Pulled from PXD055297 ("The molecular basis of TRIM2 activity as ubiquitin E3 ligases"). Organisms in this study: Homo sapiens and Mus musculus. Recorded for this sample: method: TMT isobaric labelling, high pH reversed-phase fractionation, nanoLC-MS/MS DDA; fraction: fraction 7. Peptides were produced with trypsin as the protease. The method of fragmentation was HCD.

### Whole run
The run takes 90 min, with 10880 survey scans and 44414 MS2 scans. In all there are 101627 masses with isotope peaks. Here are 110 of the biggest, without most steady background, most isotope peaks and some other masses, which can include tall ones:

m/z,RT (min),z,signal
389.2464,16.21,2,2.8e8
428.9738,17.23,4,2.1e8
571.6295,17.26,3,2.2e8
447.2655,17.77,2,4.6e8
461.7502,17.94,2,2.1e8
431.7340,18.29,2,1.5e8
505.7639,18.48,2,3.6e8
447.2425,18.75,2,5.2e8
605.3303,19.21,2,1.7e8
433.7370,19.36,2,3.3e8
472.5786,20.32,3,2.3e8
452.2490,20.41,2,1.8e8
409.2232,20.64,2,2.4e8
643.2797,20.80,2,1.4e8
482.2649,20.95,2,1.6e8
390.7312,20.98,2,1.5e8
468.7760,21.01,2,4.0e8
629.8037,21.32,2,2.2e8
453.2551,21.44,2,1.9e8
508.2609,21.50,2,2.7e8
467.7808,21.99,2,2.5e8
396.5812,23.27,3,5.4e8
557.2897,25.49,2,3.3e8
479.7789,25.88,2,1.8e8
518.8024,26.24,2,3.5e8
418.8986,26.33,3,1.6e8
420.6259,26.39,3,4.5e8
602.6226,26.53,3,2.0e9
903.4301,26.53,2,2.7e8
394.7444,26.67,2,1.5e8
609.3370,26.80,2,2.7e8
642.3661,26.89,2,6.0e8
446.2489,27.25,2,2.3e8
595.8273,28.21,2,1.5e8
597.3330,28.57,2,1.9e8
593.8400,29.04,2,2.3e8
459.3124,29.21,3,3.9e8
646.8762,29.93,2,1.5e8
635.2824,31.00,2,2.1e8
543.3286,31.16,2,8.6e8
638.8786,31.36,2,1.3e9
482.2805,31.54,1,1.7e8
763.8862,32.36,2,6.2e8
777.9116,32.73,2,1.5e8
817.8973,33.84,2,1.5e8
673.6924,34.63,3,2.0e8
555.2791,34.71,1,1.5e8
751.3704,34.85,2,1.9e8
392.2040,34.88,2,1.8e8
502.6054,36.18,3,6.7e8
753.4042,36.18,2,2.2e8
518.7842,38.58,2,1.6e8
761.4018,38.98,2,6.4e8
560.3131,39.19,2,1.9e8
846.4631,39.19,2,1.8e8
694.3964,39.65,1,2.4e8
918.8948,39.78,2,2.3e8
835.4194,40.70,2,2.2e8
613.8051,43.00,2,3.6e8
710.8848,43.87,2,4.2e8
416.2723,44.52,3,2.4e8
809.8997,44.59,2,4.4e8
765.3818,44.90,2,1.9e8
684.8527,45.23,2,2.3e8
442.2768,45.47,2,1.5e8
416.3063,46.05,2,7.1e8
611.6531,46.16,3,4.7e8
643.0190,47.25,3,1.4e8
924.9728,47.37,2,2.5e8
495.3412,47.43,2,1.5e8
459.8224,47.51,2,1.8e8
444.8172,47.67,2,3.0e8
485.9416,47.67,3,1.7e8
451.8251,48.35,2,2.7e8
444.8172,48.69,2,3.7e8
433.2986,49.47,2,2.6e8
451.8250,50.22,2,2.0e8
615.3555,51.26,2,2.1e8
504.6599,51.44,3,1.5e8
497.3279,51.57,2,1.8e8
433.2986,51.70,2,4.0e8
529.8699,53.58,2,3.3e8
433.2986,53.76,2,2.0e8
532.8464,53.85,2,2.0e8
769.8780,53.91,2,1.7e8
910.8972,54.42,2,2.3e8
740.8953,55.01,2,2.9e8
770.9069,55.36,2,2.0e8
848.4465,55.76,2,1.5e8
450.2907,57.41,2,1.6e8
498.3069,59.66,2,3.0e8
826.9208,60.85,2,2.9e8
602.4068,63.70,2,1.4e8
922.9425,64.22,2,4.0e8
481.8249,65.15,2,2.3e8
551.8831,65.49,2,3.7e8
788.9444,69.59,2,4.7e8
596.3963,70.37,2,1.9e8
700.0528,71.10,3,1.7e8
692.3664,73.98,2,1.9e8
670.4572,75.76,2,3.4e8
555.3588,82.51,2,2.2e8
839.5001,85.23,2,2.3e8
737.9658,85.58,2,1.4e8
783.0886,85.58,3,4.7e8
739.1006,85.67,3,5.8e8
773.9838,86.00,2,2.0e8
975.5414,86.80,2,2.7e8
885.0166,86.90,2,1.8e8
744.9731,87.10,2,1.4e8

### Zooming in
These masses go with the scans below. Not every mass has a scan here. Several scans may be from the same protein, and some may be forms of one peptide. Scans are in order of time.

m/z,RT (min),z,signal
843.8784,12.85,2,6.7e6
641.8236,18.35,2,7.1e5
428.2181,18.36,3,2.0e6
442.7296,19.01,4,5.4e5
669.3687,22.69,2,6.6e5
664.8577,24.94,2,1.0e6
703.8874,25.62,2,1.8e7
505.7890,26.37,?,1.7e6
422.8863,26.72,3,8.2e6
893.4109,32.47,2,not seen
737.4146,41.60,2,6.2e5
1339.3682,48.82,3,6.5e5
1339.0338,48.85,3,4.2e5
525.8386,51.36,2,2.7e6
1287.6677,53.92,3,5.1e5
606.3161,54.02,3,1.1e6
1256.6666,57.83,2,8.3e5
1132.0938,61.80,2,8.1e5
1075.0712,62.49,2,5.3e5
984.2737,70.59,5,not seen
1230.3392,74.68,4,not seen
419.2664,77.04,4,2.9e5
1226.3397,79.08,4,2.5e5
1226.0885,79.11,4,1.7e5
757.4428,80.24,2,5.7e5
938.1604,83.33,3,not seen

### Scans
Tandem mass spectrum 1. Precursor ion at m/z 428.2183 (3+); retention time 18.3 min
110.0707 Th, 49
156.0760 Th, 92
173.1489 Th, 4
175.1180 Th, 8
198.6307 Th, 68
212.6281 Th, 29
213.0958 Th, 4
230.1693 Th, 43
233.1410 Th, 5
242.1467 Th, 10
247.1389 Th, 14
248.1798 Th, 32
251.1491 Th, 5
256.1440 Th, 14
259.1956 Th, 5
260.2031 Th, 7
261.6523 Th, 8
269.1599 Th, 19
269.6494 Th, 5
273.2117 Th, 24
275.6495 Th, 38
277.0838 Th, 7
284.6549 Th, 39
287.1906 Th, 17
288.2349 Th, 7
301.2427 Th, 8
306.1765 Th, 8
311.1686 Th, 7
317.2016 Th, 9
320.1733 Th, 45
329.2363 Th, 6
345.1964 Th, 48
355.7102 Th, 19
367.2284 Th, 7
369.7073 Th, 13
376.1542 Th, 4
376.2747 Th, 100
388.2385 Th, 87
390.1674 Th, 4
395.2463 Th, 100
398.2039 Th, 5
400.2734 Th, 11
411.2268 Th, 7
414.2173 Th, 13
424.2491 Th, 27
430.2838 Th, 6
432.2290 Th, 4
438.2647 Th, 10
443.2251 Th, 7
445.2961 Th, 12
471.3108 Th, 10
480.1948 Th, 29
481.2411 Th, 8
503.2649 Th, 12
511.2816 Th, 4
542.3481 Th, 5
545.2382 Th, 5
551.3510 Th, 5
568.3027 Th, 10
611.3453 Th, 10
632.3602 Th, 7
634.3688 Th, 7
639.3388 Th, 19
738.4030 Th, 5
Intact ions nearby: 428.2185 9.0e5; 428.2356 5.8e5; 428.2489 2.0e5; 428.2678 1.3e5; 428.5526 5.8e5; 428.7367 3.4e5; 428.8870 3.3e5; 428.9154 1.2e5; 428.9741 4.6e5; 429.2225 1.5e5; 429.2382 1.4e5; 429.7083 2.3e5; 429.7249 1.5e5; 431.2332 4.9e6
Explained peaks: 156.0760 y1 +H | 269.1599 y2 +L | 398.2039 y3 +E | 545.2382 y4 +M(ox) | 287.1906 b1 +(tmt)-G | 424.2491 b2 +H | 212.6281 b2 2+ | 511.2816 b3 +S | 256.1440 b3 2+ | 568.3027 b4 +G | 284.6549 b4 2+ | 639.3388 b5 +A | 320.1733 b5 2+ | 738.4030 b6 +V | 369.7073 b6 2+ | 443.2251 b7 2+ +M(ox) | 251.1491 y2-H2O | 481.2411 y4-CH4SO | 247.1389 b3-H2O 2+ | 275.6495 b4-H2O 2+ | 311.1686 b5-H2O 2+ | 259.1956 a1 | 611.3453 a5 | 376.1542 int VM(ox)E | 390.1674 int M(ox)EL | 110.0707 imm. H | 230.1693 whole tag
Putative IDs:
1. (tmt)-GHSGAVM(ox)ELH | high

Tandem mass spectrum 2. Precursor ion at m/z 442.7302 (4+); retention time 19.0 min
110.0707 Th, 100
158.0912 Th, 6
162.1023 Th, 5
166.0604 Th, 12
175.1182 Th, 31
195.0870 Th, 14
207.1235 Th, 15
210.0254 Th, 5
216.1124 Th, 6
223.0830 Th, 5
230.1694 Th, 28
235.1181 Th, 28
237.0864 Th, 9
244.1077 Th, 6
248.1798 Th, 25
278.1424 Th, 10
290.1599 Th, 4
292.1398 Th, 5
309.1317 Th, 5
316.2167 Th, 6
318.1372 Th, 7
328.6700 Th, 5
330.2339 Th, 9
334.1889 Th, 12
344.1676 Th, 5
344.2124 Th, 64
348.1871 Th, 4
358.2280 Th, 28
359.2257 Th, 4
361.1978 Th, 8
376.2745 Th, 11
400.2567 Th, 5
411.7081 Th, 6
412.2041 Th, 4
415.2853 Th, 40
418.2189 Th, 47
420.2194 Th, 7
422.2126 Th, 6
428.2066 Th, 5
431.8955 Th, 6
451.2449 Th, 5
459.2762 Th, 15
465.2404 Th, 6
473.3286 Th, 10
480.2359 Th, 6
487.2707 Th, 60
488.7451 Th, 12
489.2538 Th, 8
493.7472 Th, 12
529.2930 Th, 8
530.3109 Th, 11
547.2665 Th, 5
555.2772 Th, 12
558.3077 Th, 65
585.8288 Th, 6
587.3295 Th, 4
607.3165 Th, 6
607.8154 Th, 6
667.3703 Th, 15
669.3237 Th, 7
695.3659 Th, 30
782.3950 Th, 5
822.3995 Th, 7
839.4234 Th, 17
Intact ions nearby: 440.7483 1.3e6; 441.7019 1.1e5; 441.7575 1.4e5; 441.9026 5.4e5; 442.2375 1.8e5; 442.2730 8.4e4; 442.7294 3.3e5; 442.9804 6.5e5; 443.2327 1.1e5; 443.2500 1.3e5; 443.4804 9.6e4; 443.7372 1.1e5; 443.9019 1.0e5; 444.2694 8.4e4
Explained peaks: 175.1182 y1 +R | 361.1978 y2 +W | 418.2189 y3 +G | 555.2772 y4 +H | 278.1424 y4 2+ | 669.3237 y5 +N | 839.4234 y7 +GL | 420.2194 y7 2+ | 488.7451 y8 2+ +H | 358.2280 b1 +(tmt)-Q | 487.2707 b2 +E | 558.3077 b3 +A | 695.3659 b4 +H | 348.1871 b4 2+ | 465.2404 b6 2+ +PH | 607.3165 b9 2+ +GLN | 158.0912 y1-NH3 | 344.1676 y2-NH3 | 822.3995 y7-NH3 | 480.2359 y8-NH3 2+ | 330.2339 a1 | 459.2762 a2 | 530.3109 a3 | 667.3703 a4 | 195.0870 int HG | 207.1235 int HP-CO | 216.1124 int GW-CO | 235.1181 int HP | 244.1077 int GW | 292.1398 int PHG | 309.1317 int NHG | 422.2126 int HGLN | 110.0707 imm. H | 230.1694 whole tag | 607.8154 b9 2+ 13C
Putative IDs:
1. (tmt)-QEAHPHGLNHGWR | high

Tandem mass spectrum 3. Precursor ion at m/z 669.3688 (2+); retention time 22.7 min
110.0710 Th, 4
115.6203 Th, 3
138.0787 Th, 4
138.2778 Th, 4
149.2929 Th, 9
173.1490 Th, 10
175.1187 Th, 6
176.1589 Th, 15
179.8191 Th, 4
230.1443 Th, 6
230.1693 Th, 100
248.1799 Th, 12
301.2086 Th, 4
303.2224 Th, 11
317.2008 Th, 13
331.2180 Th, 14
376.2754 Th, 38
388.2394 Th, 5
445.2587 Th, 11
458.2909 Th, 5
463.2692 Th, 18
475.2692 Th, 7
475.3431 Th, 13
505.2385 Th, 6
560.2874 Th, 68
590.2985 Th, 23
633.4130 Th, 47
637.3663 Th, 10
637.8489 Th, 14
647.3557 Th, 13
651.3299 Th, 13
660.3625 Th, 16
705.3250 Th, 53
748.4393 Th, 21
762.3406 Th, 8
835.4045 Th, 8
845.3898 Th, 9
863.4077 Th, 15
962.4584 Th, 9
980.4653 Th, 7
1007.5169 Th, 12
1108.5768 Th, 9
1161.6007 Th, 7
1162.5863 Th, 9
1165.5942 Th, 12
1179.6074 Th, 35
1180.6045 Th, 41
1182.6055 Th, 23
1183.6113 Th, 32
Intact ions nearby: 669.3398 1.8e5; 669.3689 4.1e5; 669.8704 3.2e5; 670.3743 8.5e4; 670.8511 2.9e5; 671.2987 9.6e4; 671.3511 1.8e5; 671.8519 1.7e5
Explained peaks: 376.2754 y1 +K(tmt) | 475.3431 y2 +V | 633.4130 y4 +GT | 748.4393 y5 +D | 1007.5169 y8 +GSD | 331.2180 b1 +(tmt)-T | 388.2394 b2 +G | 475.2692 b3 +S | 590.2985 b4 +D | 705.3250 b5 +D | 762.3406 b6 +G | 962.4584 b8 +TV | 845.3898 b7-H2O | 303.2224 a1 | 660.3625 precursor-H2O 2+ | 230.1693 whole tag
Putative IDs:
1. (tmt)-TGSDDGTVK(tmt) | high

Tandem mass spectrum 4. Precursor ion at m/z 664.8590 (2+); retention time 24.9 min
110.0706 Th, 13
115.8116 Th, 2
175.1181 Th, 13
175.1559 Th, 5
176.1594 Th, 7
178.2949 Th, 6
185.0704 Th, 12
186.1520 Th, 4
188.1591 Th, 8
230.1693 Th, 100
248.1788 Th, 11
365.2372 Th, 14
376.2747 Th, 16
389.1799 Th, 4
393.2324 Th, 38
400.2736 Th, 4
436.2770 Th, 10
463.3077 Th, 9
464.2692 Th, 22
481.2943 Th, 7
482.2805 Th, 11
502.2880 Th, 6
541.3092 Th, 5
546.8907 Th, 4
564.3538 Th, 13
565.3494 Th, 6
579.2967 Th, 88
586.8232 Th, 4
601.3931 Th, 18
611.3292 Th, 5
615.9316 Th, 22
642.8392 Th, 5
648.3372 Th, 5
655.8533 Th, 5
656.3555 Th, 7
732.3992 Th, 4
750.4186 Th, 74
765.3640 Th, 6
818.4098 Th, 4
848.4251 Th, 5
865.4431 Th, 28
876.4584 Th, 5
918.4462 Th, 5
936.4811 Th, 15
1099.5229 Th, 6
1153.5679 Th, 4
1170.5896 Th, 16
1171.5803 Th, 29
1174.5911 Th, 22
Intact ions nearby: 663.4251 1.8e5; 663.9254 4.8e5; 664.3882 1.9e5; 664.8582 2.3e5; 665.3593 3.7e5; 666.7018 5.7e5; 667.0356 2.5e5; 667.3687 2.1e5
Explained peaks: 376.2747 y1 +K(tmt) | 463.3077 y2 +S | 564.3538 y3 +T | 750.4186 y5 +GE | 865.4431 y6 +N(deam) | 936.4811 y7 +A | 393.2324 b1 +(tmt)-Y | 464.2692 b2 +A | 579.2967 b3 +N(deam) | 765.3640 b5 +GE | 848.4251 y6-NH3 | 365.2372 a1 | 436.2770 a2 | 655.8533 precursor-H2O 2+ | 230.1693 whole tag | 656.3555 precursor-H2O 2+ 13C
Putative IDs:
1. (tmt)-YAN(deam)GETSK(tmt) | high

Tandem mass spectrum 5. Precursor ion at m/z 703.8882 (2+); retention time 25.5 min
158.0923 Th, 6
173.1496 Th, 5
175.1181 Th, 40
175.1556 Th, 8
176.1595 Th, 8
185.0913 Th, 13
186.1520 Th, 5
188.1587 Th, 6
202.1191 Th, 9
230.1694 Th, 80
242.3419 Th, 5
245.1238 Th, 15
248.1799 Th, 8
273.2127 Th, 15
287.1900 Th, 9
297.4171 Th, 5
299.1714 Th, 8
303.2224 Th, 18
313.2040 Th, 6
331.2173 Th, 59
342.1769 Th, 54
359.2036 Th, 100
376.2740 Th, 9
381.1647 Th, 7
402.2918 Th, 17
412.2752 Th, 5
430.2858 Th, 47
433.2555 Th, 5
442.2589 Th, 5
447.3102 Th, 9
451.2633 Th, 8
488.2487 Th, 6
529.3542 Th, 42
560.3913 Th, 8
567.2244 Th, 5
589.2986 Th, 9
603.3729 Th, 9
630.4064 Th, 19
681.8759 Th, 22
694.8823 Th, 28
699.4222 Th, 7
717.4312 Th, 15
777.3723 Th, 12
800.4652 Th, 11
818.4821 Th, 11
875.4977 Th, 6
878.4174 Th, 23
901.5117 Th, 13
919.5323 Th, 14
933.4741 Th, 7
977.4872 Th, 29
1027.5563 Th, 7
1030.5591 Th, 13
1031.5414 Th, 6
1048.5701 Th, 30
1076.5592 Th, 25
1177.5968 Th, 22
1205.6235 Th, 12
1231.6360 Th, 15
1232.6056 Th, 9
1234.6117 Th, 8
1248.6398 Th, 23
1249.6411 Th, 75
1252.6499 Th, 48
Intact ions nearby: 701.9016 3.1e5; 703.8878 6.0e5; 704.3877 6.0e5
Explained peaks: 175.1181 y1 +R | 359.2036 y3 +PS | 488.2487 y4 +E | 589.2986 y5 +T | 777.3723 y7 +ST | 878.4174 y8 +T | 977.4872 y9 +V | 1076.5592 y10 +V | 331.2173 b1 +(tmt)-T | 430.2858 b2 +V | 529.3542 b3 +V | 630.4064 b4 +T | 717.4312 b5 +S | 818.4821 b6 +T | 919.5323 b7 +T | 1048.5701 b8 +E | 158.0923 y1-NH3 | 245.1238 y2-NH3 | 342.1769 y3-NH3 | 412.2752 b2-H2O | 699.4222 b5-H2O | 800.4652 b6-H2O | 901.5117 b7-H2O | 1030.5591 b8-H2O | 303.2224 a1 | 402.2918 a2 | 694.8823 precursor-H2O 2+ | 185.0913 int PS | 230.1694 whole tag
Putative IDs:
1. (tmt)-TVVTSTTEPSR | high

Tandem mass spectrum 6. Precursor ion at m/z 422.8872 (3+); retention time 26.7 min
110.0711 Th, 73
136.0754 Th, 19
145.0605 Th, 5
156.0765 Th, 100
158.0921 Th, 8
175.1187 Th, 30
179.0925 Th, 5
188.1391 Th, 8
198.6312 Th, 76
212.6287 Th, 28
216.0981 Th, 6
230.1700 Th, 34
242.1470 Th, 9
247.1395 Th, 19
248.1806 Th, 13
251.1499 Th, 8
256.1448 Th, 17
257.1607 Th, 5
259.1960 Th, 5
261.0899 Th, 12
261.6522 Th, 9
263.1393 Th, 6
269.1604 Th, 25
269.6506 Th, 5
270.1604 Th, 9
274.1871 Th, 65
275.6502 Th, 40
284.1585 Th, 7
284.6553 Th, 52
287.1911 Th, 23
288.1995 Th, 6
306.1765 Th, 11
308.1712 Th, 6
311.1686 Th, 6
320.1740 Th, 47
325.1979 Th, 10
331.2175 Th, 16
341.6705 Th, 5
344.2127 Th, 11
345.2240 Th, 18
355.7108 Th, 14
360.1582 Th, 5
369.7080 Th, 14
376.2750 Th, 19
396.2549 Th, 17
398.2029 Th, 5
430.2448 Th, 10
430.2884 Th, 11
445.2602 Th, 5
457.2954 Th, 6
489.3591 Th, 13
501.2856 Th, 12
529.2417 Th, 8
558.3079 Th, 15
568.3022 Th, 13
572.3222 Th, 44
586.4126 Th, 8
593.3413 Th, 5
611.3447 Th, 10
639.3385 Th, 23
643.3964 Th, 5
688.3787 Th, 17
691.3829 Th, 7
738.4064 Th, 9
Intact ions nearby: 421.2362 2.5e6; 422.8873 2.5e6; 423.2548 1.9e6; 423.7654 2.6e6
Compared with scan 1, the neutral mass is about 15.99 Da lighter. Shared peaks include that scan's b4 2+, b5, b5 2+, b6, b6 2+, y1, y2 and y3. Moved by the same mass: that scan's y4 to 529.2417.
Explained peaks: 156.0765 y1 +H | 269.1604 y2 +L | 398.2029 y3 +E | 529.2417 y4 +M | 287.1911 b1 +(tmt)-G | 212.6287 b2 2+ +H | 256.1448 b3 2+ +S | 568.3022 b4 +G | 284.6553 b4 2+ | 639.3385 b5 +A | 320.1740 b5 2+ | 738.4064 b6 +V | 369.7080 b6 2+ | 251.1499 y2-H2O | 247.1395 b3-H2O 2+ | 275.6502 b4-H2O 2+ | 311.1686 b5-H2O 2+ | 259.1960 a1 | 396.2549 a2 | 611.3447 a5 | 145.0605 int SG | 216.0981 int SGA | 261.0899 int ME | 360.1582 int VME | 110.0711 imm. H | 230.1700 whole tag
Putative IDs:
1. (tmt)-GHSGAVMELH | high

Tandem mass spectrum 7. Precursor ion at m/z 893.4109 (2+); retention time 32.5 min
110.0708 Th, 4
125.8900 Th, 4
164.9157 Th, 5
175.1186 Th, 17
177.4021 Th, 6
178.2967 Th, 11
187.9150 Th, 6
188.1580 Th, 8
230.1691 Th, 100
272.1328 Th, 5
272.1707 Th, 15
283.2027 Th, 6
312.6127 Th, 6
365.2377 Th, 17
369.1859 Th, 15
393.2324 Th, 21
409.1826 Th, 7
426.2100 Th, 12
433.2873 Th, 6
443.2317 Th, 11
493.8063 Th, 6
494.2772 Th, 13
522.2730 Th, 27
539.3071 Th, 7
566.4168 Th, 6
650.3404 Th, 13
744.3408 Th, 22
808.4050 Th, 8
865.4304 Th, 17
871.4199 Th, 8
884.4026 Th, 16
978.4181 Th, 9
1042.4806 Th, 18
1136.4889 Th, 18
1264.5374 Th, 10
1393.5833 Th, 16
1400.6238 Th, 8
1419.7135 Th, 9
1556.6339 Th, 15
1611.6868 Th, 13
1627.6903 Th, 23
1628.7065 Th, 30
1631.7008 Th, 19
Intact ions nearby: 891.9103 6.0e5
Explained peaks: 175.1186 y1 +R | 443.2317 y4 +GPN | 978.4181 y8 | 1136.4889 y10 +GT | 1264.5374 y11 +Q | 1393.5833 y12 +E | 393.2324 b1 +(tmt)-Y | 522.2730 b2 +E | 650.3404 b3 +Q | 808.4050 b5 +GT | 865.4304 b6 +G | 1400.6238 b10 | 1611.6868 b12 +PN | 272.1328 y2-NH3 | 369.1859 y3-NH3 | 426.2100 y4-NH3 | 744.3408 y6-NH3 | 365.2377 a1 | 494.2772 a2 | 884.4026 precursor-H2O 2+ | 230.1691 whole tag
Putative IDs:
1. (tmt)-YEQGTGC(cam)W(kyn)QGPNR | fairly high

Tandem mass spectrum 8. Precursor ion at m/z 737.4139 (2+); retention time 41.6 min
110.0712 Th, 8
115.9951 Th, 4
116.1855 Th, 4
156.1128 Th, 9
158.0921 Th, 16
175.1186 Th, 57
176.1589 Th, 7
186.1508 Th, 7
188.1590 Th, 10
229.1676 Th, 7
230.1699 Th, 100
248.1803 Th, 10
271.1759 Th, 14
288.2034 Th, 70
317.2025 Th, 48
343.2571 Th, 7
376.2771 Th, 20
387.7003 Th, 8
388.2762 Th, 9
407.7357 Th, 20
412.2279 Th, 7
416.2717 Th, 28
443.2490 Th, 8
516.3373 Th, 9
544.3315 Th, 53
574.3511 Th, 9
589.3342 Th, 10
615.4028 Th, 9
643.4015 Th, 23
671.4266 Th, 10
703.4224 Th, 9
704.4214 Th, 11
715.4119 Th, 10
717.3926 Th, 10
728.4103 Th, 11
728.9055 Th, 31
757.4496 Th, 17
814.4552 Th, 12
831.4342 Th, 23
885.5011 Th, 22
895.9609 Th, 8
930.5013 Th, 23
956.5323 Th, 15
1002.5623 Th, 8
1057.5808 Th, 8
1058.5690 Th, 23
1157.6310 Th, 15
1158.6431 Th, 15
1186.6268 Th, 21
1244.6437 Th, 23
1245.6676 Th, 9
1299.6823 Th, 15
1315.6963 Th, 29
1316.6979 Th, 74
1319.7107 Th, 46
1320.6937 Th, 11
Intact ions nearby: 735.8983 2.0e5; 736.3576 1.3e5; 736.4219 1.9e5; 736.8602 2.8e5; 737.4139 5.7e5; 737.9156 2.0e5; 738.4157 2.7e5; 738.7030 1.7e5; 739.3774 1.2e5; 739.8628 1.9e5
Explained peaks: 175.1186 y1 +R | 288.2034 y2 +L | 589.3342 y5 +ATE | 717.3926 y7 +GA | 831.4342 y8 +N | 930.5013 y9 +V | 1058.5690 y10 +Q | 1157.6310 y11 +V | 317.2025 b1 +(tmt)-S | 416.2717 b2 +V | 544.3315 b3 +Q | 643.4015 b4 +V | 757.4496 b5 +N | 814.4552 b6 +G | 885.5011 b7 +A | 956.5323 b8 +A | 1057.5808 b9 +T | 1186.6268 b10 +E | 158.0921 y1-NH3 | 271.1759 y2-NH3 | 388.2762 a2 | 516.3373 a3 | 615.4028 a4 | 728.4103 precursor-H2O 2+ | 728.9055 precursor-NH3 2+ | 230.1699 whole tag | 1158.6431 y11 13C
Putative IDs:
1. (tmt)-SVQVNGAATELR | high

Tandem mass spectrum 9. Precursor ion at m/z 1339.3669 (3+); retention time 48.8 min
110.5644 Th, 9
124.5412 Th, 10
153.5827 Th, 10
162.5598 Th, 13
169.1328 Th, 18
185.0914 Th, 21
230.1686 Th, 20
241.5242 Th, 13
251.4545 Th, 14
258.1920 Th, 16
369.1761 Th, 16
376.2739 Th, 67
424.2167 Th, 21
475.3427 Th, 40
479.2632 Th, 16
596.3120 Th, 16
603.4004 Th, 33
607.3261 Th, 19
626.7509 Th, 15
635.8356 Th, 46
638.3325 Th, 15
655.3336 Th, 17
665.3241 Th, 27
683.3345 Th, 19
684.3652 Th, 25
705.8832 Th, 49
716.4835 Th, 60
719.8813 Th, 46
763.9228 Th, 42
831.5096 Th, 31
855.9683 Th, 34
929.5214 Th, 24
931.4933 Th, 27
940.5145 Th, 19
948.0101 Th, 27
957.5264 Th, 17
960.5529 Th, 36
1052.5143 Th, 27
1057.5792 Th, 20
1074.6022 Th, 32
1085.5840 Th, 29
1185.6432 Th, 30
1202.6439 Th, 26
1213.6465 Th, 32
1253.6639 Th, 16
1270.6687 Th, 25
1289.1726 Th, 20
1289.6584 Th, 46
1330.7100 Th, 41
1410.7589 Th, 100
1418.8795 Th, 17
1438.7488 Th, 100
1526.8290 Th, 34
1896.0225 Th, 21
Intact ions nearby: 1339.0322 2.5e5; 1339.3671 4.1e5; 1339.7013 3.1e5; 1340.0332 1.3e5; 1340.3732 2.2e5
Explained peaks: 376.2739 y1 +K(tmt) | 475.3427 y2 +V | 603.4004 y3 +Q | 716.4835 y4 +L | 831.5096 y5 +D | 960.5529 y6 +E | 1074.6022 y7 +N | 1202.6439 y8 +Q | 1330.7100 y10 +GA | 1526.8290 y12 +PV | 763.9228 y12 2+ | 855.9683 y14 2+ +PS | 948.0101 y16 2+ +PS | 1289.1726 y23 2+ | 957.5264 b6 | 479.2632 b6 2+ | 1085.5840 b7 +Q | 1213.6465 b8 +Q | 607.3261 b8 2+ | 1270.6687 b9 +G | 635.8356 b9 2+ | 684.3652 b10 2+ +P | 1438.7488 b11 +A | 719.8813 b11 2+ | 931.4933 b15 2+ | 1057.5792 y7-NH3 | 1185.6432 y8-NH3 | 940.5145 b6-NH3 | 1410.7589 a11 | 185.0914 int PS | 369.1761 int PSPS | 424.2167 int PPTQ | 230.1686 whole tag
Putative IDs:
1. (tmt)-RQESQVQQGPAPPTQTSAPSPSPVGAQNEDLQVK(tmt) picked at isotope +1 | high

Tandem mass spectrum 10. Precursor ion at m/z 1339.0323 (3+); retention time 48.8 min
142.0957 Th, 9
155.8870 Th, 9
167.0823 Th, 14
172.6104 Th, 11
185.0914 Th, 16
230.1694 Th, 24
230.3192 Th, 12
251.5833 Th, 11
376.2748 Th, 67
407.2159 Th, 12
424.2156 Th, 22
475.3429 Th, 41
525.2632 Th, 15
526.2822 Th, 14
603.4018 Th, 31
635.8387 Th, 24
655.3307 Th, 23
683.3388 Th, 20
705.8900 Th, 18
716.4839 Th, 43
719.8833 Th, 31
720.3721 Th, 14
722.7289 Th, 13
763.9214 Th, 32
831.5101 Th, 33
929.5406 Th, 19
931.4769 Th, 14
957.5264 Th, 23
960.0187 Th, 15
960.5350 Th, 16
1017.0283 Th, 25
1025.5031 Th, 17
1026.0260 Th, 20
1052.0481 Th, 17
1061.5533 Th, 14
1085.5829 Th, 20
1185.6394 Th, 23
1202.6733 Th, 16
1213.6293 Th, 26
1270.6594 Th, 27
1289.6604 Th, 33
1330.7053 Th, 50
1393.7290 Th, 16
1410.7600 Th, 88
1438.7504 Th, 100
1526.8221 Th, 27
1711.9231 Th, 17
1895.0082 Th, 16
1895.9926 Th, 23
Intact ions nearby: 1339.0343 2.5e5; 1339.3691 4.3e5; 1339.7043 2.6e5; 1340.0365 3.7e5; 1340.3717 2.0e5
Explained peaks: 376.2748 y1 +K(tmt) | 475.3429 y2 +V | 603.4018 y3 +Q | 716.4839 y4 +L | 831.5101 y5 +D | 1202.6733 y8 +QNE | 1330.7053 y10 +GA | 1526.8221 y12 +PV | 763.9214 y12 2+ | 1895.0082 y16 | 957.5264 b6 | 1085.5829 b7 +Q | 1213.6293 b8 +Q | 1270.6594 b9 +G | 635.8387 b9 2+ | 1438.7504 b11 +PA | 719.8833 b11 2+ | 931.4769 b15 2+ | 1185.6394 y8-NH3 | 1017.0283 b17-NH3 2+ | 1052.0481 b18-H2O 2+ | 1410.7600 a11 | 167.0823 int PS-H2O | 185.0914 int PS | 424.2156 int PPTQ | 525.2632 int PPTQT | 230.1694 whole tag
Putative IDs:
1. (tmt)-RQESQVQQGPAPPTQTSAPSPSPVGAQNEDLQVK(tmt) | fairly high

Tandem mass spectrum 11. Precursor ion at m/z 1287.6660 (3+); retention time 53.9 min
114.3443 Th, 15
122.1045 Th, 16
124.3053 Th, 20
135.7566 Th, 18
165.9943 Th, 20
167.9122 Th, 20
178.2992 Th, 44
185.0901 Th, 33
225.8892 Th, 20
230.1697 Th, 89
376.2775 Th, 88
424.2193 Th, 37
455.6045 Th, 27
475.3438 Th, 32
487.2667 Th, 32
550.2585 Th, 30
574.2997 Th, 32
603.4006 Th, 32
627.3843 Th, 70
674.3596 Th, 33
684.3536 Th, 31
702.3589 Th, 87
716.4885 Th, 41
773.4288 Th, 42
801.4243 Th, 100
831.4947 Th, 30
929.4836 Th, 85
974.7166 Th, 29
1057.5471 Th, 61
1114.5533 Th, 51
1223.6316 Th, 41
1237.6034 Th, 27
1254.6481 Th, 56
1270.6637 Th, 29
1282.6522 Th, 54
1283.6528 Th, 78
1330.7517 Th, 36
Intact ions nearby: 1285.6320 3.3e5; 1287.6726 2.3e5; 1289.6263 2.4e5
Explained peaks: 376.2775 y1 +K(tmt) | 475.3438 y2 +V | 603.4006 y3 +Q | 716.4885 y4 +L | 487.2667 b2 +(tmt)-QE | 574.2997 b3 +S | 702.3589 b4 +Q | 801.4243 b5 +V | 929.4836 b6 +Q | 1057.5471 b7 +Q | 1114.5533 b8 +G | 1282.6522 b10 +PA | 684.3536 b4-H2O | 674.3596 a4 | 773.4288 a5 | 185.0901 int PS | 424.2193 int PPTQ | 230.1697 whole tag | 1283.6528 b10 13C
Putative IDs:
1. (tmt)-QESQVQQGPAPPTQTSAPSPSPVGAQNEDLQVK(tmt) picked at isotope +2 | medium
2. (tmt)-QESQVQQGPAPPTQTSAPSPSPVGAQN(deam)EDLQVK(tmt) picked at isotope +1 | very low

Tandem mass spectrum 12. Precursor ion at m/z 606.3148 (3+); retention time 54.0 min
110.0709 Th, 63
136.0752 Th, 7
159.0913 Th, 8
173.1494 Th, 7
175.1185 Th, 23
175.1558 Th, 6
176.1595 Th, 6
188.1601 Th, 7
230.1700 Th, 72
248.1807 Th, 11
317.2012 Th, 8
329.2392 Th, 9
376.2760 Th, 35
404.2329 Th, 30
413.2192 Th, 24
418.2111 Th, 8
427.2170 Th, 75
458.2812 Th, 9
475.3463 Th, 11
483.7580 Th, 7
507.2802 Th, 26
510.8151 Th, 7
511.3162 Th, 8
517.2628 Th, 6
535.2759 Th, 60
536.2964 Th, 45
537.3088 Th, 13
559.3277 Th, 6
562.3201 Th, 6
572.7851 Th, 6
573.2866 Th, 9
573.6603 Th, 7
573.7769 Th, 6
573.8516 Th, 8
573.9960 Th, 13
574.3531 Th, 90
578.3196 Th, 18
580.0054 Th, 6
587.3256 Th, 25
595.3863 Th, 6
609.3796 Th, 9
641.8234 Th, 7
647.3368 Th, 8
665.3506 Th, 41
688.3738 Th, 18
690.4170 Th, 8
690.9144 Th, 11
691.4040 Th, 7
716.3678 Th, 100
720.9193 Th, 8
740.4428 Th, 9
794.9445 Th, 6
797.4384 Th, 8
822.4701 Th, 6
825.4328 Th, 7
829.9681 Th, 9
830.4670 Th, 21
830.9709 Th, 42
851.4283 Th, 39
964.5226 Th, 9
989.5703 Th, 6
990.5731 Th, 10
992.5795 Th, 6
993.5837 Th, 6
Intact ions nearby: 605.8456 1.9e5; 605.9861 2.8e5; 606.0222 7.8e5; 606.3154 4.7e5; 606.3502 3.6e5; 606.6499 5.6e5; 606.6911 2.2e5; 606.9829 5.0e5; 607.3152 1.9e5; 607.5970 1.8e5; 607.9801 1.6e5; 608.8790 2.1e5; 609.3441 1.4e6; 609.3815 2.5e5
Explained peaks: 376.2760 y1 +K(tmt) | 665.3506 y3 +EC(cam) | 851.4283 y4 +W | 964.5226 y5 +L | 329.2392 b1 +(tmt)-V | 458.2812 b2 +E | 587.3256 b3 +E | 716.3678 b4 +E | 427.2170 b5 2+ +H | 483.7580 b6 2+ +L | 647.3368 y3-H2O | 418.2111 b5-H2O 2+ | 559.3277 a3 | 688.3738 a4 | 110.0709 imm. H | 159.0913 imm. W | 230.1700 whole tag
Putative IDs:
1. (tmt)-VEEEHLWEC(cam)K(tmt) | high

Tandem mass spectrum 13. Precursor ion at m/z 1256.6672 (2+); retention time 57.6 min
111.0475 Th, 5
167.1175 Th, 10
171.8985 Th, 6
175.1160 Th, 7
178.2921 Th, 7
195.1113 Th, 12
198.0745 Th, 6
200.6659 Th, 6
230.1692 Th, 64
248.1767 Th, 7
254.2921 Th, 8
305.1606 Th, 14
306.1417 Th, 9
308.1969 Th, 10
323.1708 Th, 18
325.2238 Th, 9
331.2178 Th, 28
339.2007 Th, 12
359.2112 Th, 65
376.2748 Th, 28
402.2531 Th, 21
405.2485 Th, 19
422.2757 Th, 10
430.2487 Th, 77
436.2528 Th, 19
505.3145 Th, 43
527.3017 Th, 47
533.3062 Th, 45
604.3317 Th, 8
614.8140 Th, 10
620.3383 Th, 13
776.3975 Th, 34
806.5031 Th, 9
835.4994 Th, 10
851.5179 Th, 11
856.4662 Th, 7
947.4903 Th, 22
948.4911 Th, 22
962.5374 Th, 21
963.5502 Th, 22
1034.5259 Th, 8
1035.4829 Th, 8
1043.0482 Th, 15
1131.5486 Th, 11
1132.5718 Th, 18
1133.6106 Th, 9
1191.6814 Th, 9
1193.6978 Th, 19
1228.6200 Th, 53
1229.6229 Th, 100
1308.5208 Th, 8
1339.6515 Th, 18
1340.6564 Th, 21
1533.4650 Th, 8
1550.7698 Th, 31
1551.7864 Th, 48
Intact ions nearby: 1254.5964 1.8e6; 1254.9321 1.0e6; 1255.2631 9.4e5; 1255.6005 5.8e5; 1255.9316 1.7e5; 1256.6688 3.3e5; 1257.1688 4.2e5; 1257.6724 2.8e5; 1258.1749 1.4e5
Explained peaks: 376.2748 y1 +K(tmt) | 505.3145 y2 +E | 620.3383 y3 +D | 947.4903 y6 +PTE | 1034.5259 y7 +S | 1228.6200 y9 +PP | 614.8140 y9 2+ | 1550.7698 y12 +PPQ | 359.2112 b1 +(tmt)-E | 430.2487 b2 +A | 527.3017 b3 +P | 962.5374 b7 | 1339.6515 y10-NH3 | 331.2178 a1 | 402.2531 a2 | 167.1175 int PP-CO | 195.1113 int PP | 308.1969 int PPL | 323.1708 int QPP | 339.2007 int PLQ | 405.2485 int PPPL | 436.2528 int PPLQ | 533.3062 int PPPLQ | 230.1692 whole tag | 948.4911 y6 13C | 1340.6564 y10-NH3 13C | 1551.7864 y12 13C
Putative IDs:
1. (tmt)-EAPPPLQPPQPPSPTEDEK(tmt) | high

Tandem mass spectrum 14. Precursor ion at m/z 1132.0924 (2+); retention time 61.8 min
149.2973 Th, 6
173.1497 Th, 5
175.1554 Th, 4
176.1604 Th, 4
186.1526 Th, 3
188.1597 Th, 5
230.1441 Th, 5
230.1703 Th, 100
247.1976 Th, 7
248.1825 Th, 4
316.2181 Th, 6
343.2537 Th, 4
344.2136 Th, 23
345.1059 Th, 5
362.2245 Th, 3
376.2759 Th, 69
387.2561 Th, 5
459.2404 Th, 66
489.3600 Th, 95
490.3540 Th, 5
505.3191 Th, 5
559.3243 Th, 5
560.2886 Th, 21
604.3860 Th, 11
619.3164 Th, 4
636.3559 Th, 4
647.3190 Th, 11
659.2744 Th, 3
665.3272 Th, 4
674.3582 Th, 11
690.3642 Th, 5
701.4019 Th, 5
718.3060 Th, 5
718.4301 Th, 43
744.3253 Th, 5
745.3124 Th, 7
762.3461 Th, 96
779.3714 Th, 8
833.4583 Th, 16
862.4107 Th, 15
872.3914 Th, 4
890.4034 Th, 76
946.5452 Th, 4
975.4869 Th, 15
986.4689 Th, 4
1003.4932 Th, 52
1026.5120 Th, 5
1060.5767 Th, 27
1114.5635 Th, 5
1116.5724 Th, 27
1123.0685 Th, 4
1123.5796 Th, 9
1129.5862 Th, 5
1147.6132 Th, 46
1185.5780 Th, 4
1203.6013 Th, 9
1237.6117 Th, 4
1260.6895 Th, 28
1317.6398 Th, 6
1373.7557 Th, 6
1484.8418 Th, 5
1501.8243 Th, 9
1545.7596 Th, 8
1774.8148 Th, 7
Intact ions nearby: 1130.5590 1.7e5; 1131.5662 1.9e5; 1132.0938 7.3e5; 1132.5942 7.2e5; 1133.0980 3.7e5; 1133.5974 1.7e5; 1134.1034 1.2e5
Explained peaks: 376.2759 y1 +K(tmt) | 489.3600 y2 +I | 604.3860 y3 +D | 718.4301 y4 +N | 833.4583 y5 +D | 946.5452 y6 +I | 1060.5767 y8 +GG | 1147.6132 y9 +S | 1260.6895 y10 +I | 1501.8243 y12 +QI | 344.2136 b1 +(tmt)-N | 459.2404 b2 +D | 560.2886 b3 +T | 647.3190 b4 +S | 762.3461 b5 +D | 890.4034 b6 +Q | 1003.4932 b7 +I | 1116.5724 b8 +I | 1203.6013 b9 +S | 1317.6398 b11 +GG | 1545.7596 b13 +ID | 1774.8148 b15 +ND | 701.4019 y4-NH3 | 744.3253 b5-H2O | 745.3124 b5-NH3 | 872.3914 b6-H2O | 986.4689 b7-NH3 | 316.2181 a1 | 862.4107 a6 | 975.4869 a7 | 1123.5796 precursor-NH3 2+ | 345.1059 int DND | 230.1703 whole tag
Putative IDs:
1. (tmt)-NDTSDQIISGGIDNDIK(tmt) | high

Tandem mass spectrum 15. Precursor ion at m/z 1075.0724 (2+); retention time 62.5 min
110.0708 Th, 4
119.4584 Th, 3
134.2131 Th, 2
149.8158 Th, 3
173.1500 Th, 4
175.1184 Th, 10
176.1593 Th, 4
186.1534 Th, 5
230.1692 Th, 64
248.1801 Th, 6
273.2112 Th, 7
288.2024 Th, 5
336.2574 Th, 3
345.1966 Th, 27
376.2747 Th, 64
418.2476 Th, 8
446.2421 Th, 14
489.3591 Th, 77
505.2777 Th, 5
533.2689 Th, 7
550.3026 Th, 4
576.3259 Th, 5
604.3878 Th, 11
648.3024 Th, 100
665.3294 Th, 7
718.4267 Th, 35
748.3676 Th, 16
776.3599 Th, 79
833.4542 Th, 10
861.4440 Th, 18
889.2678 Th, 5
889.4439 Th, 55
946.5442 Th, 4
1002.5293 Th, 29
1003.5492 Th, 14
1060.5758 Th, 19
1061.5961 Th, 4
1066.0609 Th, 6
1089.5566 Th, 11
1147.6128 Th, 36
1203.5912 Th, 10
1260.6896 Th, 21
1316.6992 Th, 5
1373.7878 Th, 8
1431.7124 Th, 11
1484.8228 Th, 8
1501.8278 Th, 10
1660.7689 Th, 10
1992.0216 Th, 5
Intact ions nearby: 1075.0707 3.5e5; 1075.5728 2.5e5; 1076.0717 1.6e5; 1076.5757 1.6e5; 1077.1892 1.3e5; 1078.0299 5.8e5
Compared with scan 14, the neutral mass is about 114.04 Da lighter. The peaks in common include scan 14's y3, y4, y5, y6, y8, y9, y10 and y12. Shifted by that mass: scan 14's b2 to 345.1966 (b1 here), b3 to 446.2421 (b2 here), b4 to 533.2689 (b3 here), b5 to 648.3024 (b4 here), b6 to 776.3599 (b5 here).
Explained peaks: 376.2747 y1 +K(tmt) | 489.3591 y2 +I | 604.3878 y3 +D | 718.4267 y4 +N | 833.4542 y5 +D | 946.5442 y6 +I | 1003.5492 y7 +G | 1060.5758 y8 +G | 1147.6128 y9 +S | 1260.6896 y10 +I | 1373.7878 y11 +I | 1501.8278 y12 +Q | 345.1966 b1 +(tmt)-D | 446.2421 b2 +T | 533.2689 b3 +S | 648.3024 b4 +D | 776.3599 b5 +Q | 889.4439 b6 +I | 1002.5293 b7 +I | 1089.5566 b8 +S | 1203.5912 b10 +GG | 1316.6992 b11 +I | 1431.7124 b12 +D | 1660.7689 b14 +ND | 1484.8228 y12-NH3 | 418.2476 a2 | 505.2777 a3 | 748.3676 a5 | 861.4440 a6 | 1066.0609 precursor-H2O 2+ | 230.1692 whole tag
Putative IDs:
1. (tmt)-DTSDQIISGGIDNDIK(tmt) | high

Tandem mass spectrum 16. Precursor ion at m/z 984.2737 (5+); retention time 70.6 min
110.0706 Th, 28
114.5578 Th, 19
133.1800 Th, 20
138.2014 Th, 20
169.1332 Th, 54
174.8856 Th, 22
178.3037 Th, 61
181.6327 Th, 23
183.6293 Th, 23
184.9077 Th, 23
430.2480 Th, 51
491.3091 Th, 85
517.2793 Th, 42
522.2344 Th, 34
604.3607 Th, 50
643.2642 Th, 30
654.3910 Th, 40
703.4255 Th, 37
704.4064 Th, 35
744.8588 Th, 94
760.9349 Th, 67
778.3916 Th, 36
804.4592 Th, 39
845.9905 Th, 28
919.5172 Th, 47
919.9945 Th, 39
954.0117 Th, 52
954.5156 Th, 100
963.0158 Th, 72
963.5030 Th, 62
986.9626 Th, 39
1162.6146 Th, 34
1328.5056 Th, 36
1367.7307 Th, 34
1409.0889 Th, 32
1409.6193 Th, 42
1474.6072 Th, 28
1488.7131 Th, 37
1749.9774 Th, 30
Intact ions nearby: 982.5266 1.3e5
Explained peaks: 517.2793 y8 2+ | 1162.6146 y9 +E | 1488.7131 y12 +PND | 744.8588 y12 2+ | 430.2480 b2 +(tmt)-AE | 491.3091 b5 2+ +PPK(tmt) | 604.3607 b7 2+ +PE | 703.4255 b9 2+ +VV | 760.9349 b10 2+ +D | 804.4592 b11 2+ +S | 919.5172 b13 2+ +TE | 963.0158 b14 2+ +S | 845.9905 b12-H2O 2+ | 954.0117 b14-H2O 2+ | 954.5156 b14-NH3 2+
Putative IDs:
1. (tmt)-AEPPK(tmt)PEVVDSTESIPVSDEDSDAM(ox)VDDPNDEDFVPFRPR | fairly high

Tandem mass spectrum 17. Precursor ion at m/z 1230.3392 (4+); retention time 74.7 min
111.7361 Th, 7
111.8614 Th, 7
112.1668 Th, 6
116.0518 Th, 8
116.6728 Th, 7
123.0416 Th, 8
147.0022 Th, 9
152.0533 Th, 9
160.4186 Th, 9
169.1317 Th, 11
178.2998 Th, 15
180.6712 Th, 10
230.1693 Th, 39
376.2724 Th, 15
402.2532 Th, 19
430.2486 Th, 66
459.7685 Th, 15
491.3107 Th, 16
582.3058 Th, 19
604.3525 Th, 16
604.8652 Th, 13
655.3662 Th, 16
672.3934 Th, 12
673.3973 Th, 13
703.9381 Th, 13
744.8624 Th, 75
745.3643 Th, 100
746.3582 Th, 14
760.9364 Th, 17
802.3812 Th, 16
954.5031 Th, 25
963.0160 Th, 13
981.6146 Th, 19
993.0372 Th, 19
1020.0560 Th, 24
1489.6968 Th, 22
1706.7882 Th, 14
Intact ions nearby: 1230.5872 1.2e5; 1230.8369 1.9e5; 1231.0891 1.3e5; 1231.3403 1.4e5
Explained peaks: 672.3934 y5 | 459.7685 y7 2+ +FV | 744.8624 y12 2+ | 802.3812 y13 2+ +D | 430.2486 b2 +(tmt)-AE | 981.6146 b5 +PPK(tmt) | 491.3107 b5 2+ | 604.3525 b7 2+ +PE | 760.9364 b10 2+ +VVD | 963.0160 b14 2+ | 655.3662 y5-NH3 | 954.5031 b14-NH3 2+ | 1706.7882 b28-NH3 2+ | 402.2532 a2 | 230.1693 whole tag | 673.3973 y5 13C | 745.3643 y12 2+ 13C
Putative IDs:
1. (tmt)-AEPPK(tmt)PEVVDSTESIPVSDEDSDAM(ox)VDDPNDEDFVPFRPR picked at isotope +1 | low
2. (tmt)-AEPPK(tmt)PEVVDSTESIP(ox)VSDEDSDAMVDDPNDEDFVPFRPR picked at isotope +1 | very low

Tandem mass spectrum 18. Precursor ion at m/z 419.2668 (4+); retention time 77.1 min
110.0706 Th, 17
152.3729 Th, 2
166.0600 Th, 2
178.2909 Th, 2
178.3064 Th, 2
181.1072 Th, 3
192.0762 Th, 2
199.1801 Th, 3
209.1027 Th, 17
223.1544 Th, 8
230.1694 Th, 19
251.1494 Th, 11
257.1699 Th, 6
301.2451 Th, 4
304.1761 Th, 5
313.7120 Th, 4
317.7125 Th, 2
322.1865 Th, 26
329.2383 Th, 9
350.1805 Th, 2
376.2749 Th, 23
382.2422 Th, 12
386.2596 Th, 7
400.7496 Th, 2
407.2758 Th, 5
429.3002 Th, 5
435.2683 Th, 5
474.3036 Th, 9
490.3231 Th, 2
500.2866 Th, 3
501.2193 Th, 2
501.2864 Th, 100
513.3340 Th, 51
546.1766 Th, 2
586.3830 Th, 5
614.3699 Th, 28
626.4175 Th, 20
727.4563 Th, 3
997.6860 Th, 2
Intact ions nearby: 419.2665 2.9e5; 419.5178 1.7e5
Explained peaks: 376.2749 y1 +K(tmt) | 513.3340 y2 +H | 257.1699 y2 2+ | 626.4175 y3 +L | 313.7120 y3 2+ | 382.2422 y4 2+ +H | 474.3036 y6 2+ +LA | 329.2383 b1 +(tmt)-V | 386.2596 b2 +G | 501.2864 b3 +D | 614.3699 b4 +L | 727.4563 b5 +I | 301.2451 a1 | 181.1072 int AH-CO | 209.1027 int AH | 223.1544 int HL-CO | 251.1494 int HL | 322.1865 int LAH | 435.2683 int ILAH | 110.0706 imm. H | 230.1694 whole tag
Putative IDs:
1. (tmt)-VGDLILAHLHK(tmt) | high

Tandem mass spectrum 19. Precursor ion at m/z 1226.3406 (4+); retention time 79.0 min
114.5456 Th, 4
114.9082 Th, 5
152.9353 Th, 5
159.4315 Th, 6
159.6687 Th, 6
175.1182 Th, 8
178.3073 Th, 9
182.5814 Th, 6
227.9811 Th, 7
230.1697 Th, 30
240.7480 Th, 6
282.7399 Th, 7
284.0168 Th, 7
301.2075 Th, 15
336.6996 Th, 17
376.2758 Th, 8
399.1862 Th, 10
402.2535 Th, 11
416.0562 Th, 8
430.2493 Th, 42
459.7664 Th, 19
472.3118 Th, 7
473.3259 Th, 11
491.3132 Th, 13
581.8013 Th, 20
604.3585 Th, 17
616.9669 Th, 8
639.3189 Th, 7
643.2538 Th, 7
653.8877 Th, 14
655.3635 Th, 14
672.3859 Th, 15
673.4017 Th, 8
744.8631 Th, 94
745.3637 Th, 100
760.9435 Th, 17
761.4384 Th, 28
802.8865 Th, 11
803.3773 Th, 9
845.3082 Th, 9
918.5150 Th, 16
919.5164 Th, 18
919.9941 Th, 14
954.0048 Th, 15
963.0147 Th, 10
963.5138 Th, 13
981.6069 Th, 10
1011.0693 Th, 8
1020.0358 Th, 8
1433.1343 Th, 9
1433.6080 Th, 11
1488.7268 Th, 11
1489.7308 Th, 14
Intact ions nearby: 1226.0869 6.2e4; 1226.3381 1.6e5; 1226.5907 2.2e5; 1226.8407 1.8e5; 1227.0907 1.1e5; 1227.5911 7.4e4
Explained peaks: 175.1182 y1 +R | 672.3859 y5 | 336.6996 y5 2+ | 918.5150 y7 +FV | 459.7664 y7 2+ | 581.8013 y9 2+ +ED | 639.3189 y10 2+ +D | 1488.7268 y12 +PN | 744.8631 y12 2+ | 301.2075 b1 +(tmt)-A | 430.2493 b2 +E | 981.6069 b5 +PPK(tmt) | 491.3132 b5 2+ | 604.3585 b7 2+ +PE | 653.8877 b8 2+ +V | 760.9435 b10 2+ +VD | 919.5164 b13 2+ +STE | 963.0147 b14 2+ +S | 655.3635 y5-NH3 | 954.0048 b14-H2O 2+ | 402.2535 a2 | 399.1862 int PVSD | 643.2538 int PVSDED | 230.1697 whole tag | 745.3637 y12 2+ 13C | 761.4384 b10 2+ 13C | 963.5138 b14 2+ 13C | 1489.7308 y12 13C
Putative IDs:
1. (tmt)-AEPPK(tmt)PEVVDSTESIPVSDEDSDAMVDDPNDEDFVPFRPR picked at isotope +1 | fairly high

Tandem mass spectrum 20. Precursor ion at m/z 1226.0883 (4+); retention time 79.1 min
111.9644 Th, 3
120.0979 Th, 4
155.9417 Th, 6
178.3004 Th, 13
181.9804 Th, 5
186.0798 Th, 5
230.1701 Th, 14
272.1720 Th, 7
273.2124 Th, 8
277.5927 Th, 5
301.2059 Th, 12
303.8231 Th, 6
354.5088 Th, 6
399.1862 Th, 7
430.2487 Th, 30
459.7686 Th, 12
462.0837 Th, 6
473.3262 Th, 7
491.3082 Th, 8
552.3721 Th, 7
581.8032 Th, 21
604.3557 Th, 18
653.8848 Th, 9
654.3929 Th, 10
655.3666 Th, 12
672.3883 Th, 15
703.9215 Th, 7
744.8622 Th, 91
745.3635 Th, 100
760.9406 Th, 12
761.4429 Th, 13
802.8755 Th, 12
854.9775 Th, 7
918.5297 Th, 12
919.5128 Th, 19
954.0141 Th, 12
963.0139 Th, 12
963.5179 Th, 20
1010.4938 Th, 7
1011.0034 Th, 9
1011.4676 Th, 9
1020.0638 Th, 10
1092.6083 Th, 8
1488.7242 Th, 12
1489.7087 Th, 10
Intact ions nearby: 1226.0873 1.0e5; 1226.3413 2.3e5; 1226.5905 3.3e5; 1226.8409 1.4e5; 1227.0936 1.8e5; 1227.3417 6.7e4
Relative to scan 16, this peptide measures about 16.01 Da lighter. The peaks in common include that scan's b2, b5 2+, b7 2+, b10 2+, b14 2+, y12 and y12 2+.
Explained peaks: 272.1720 y2 +PR | 672.3883 y5 +PFR | 918.5297 y7 +FV | 459.7686 y7 2+ | 581.8032 y9 2+ +ED | 1488.7242 y12 +PND | 744.8622 y12 2+ | 301.2059 b1 +(tmt)-A | 430.2487 b2 +E | 491.3082 b5 2+ +PPK(tmt) | 604.3557 b7 2+ +PE | 653.8848 b8 2+ +V | 760.9406 b10 2+ +VD | 854.9775 b12 2+ +ST | 963.0139 b14 2+ +ES | 655.3666 y5-NH3 | 954.0141 b14-H2O 2+ | 273.2124 a1 | 399.1862 int PVSD | 552.3721 int PPK(tmt) | 230.1701 whole tag | 745.3635 y12 2+ 13C | 761.4429 b10 2+ 13C | 963.5179 b14 2+ 13C
Putative IDs:
1. (tmt)-AEPPK(tmt)PEVVDSTESIPVSDEDSDAMVDDPNDEDFVPFRPR | fairly high

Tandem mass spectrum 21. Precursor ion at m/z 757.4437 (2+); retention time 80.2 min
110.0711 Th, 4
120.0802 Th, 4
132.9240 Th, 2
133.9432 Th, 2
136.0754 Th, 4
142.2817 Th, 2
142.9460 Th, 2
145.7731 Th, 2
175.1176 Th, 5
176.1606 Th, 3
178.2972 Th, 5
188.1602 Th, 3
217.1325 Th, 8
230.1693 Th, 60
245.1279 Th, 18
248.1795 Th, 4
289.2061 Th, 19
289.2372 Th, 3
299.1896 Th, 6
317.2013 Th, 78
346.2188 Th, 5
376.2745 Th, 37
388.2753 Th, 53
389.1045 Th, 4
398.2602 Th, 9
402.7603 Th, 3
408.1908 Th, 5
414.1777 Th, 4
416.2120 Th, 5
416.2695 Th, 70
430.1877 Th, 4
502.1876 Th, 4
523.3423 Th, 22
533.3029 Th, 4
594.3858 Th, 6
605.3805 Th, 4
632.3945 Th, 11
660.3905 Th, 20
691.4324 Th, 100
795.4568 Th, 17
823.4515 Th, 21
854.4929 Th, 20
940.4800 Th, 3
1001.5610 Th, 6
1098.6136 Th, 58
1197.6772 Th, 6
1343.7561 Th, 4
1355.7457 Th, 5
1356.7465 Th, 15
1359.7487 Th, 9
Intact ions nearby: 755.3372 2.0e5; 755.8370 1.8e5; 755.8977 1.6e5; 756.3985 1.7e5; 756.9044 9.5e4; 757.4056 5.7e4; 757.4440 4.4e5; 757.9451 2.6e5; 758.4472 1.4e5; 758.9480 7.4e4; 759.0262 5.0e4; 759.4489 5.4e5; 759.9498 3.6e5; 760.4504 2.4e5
Explained peaks: 376.2745 y1 +K(tmt) | 523.3423 y2 +F | 691.4324 y4 +PA | 346.2188 y4 2+ | 854.4929 y5 +Y | 1001.5610 y6 +F | 1098.6136 y7 +P | 1197.6772 y8 +V | 317.2013 b1 +(tmt)-S | 416.2695 b2 +V | 660.3905 b4 +PF | 823.4515 b5 +Y | 398.2602 b2-H2O | 289.2061 a1 | 388.2753 a2 | 632.3945 a4 | 795.4568 a5 | 217.1325 int PF-CO | 245.1279 int PF | 408.1908 int PFY | 120.0802 imm. F | 136.0754 imm. Y | 230.1693 whole tag
Putative IDs:
1. (tmt)-SVPFYPAFK(tmt) | high

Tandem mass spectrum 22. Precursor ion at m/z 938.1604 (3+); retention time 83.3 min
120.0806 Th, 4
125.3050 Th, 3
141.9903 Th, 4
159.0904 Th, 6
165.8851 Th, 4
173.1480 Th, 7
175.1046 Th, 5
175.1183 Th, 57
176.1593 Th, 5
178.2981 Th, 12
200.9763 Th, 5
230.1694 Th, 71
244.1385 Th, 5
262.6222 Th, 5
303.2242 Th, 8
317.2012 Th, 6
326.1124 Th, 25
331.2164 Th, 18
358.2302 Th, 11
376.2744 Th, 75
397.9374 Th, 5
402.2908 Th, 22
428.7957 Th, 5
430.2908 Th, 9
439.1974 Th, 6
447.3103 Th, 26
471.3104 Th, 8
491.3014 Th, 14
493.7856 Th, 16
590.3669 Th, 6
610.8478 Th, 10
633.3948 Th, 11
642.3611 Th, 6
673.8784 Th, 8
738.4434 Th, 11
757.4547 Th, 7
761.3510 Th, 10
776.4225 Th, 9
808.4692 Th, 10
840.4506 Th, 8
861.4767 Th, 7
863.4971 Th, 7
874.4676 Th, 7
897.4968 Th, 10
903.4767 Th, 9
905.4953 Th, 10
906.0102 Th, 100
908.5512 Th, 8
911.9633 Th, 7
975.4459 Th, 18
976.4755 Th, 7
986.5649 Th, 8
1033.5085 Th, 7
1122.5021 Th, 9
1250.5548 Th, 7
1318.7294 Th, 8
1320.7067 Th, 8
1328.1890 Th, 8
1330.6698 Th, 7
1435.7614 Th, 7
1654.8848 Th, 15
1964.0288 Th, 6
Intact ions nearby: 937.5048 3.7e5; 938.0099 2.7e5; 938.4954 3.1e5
Explained peaks: none made
Putative IDs: unknown

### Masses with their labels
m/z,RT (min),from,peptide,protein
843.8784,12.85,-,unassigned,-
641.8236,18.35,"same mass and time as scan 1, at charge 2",(tmt)-GHSGAVM(ox)ELH,Snrnp40
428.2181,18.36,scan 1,(tmt)-GHSGAVM(ox)ELH,Snrnp40
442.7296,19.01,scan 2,(tmt)-QEAHPHGLNHGWR,Gle1
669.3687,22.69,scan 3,(tmt)-TGSDDGTVK(tmt),Snrnp40
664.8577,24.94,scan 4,(tmt)-YAN(deam)GETSK(tmt),Zmym3
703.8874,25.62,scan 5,(tmt)-TVVTSTTEPSR,Prkcsh
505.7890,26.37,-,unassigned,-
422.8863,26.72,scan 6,(tmt)-GHSGAVMELH,Snrnp40
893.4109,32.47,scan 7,(tmt)-YEQGTGC(cam)W(kyn)QGPNR,Prkcsh
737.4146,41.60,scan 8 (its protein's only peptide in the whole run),(tmt)-SVQVNGAATELR,Larp4b (rests on one peptide)
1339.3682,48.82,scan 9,(tmt)-RQESQVQQGPAPPTQTSAPSPSPVGAQNEDLQVK(tmt) picked at isotope +1,Gle1
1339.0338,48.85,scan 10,(tmt)-RQESQVQQGPAPPTQTSAPSPSPVGAQNEDLQVK(tmt),Gle1
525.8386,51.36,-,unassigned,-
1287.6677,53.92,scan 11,(tmt)-QESQVQQGPAPPTQTSAPSPSPVGAQNEDLQVK(tmt) picked at isotope +2 (uncertain),Gle1
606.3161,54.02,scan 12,(tmt)-VEEEHLWEC(cam)K(tmt),Zmym3
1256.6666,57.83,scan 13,(tmt)-EAPPPLQPPQPPSPTEDEK(tmt),Prkcsh
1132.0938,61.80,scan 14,(tmt)-NDTSDQIISGGIDNDIK(tmt),Snrnp40
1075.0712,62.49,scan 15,(tmt)-DTSDQIISGGIDNDIK(tmt),Snrnp40
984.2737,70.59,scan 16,(tmt)-AEPPK(tmt)PEVVDSTESIPVSDEDSDAM(ox)VDDPNDEDFVPFRPR,Zmym3
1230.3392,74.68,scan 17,(tmt)-AEPPK(tmt)PEVVDSTESIPVSDEDSDAM(ox)VDDPNDEDFVPFRPR picked at isotope +1 (uncertain),"Zmym3, if the peptide is right"
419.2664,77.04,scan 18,(tmt)-VGDLILAHLHK(tmt),Gle1
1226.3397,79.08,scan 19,(tmt)-AEPPK(tmt)PEVVDSTESIPVSDEDSDAMVDDPNDEDFVPFRPR picked at isotope +1,Zmym3
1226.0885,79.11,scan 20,(tmt)-AEPPK(tmt)PEVVDSTESIPVSDEDSDAMVDDPNDEDFVPFRPR,Zmym3
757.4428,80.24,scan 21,(tmt)-SVPFYPAFK(tmt),Gle1
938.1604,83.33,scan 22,unassigned,-

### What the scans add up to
- Scans 1, 3, 6, 14 and 15: 4 peptides of U5 small nuclear ribonucleoprotein 40 kDa protein (Snrnp40, Q6PE01). These scans cover residues 108-117, 170-178 and 203-219 of its 358 residues.
- Scans 2, 9, 10, 11, 18 and 21: 5 peptides of mRNA export factor GLE1 (Gle1, Q8R322). These scans cover residues 349-382, 517-527, 532-540 and 592-604 of its 699 residues.
- Scans 4, 12, 16, 19 and 20: 3 peptides of Zinc finger MYM-type protein 3 (Zmym3, Q9JLM4). These scans cover residues 248-287, 1080-1087 and 1190-1199 of its 1370 residues. Scan 17 may belong here too.
- Scans 5, 7 and 13: 3 peptides of Glucosidase 2 subunit beta (Prkcsh, O08795). These scans cover residues 330-348, 458-470 and 482-492 of its 521 residues.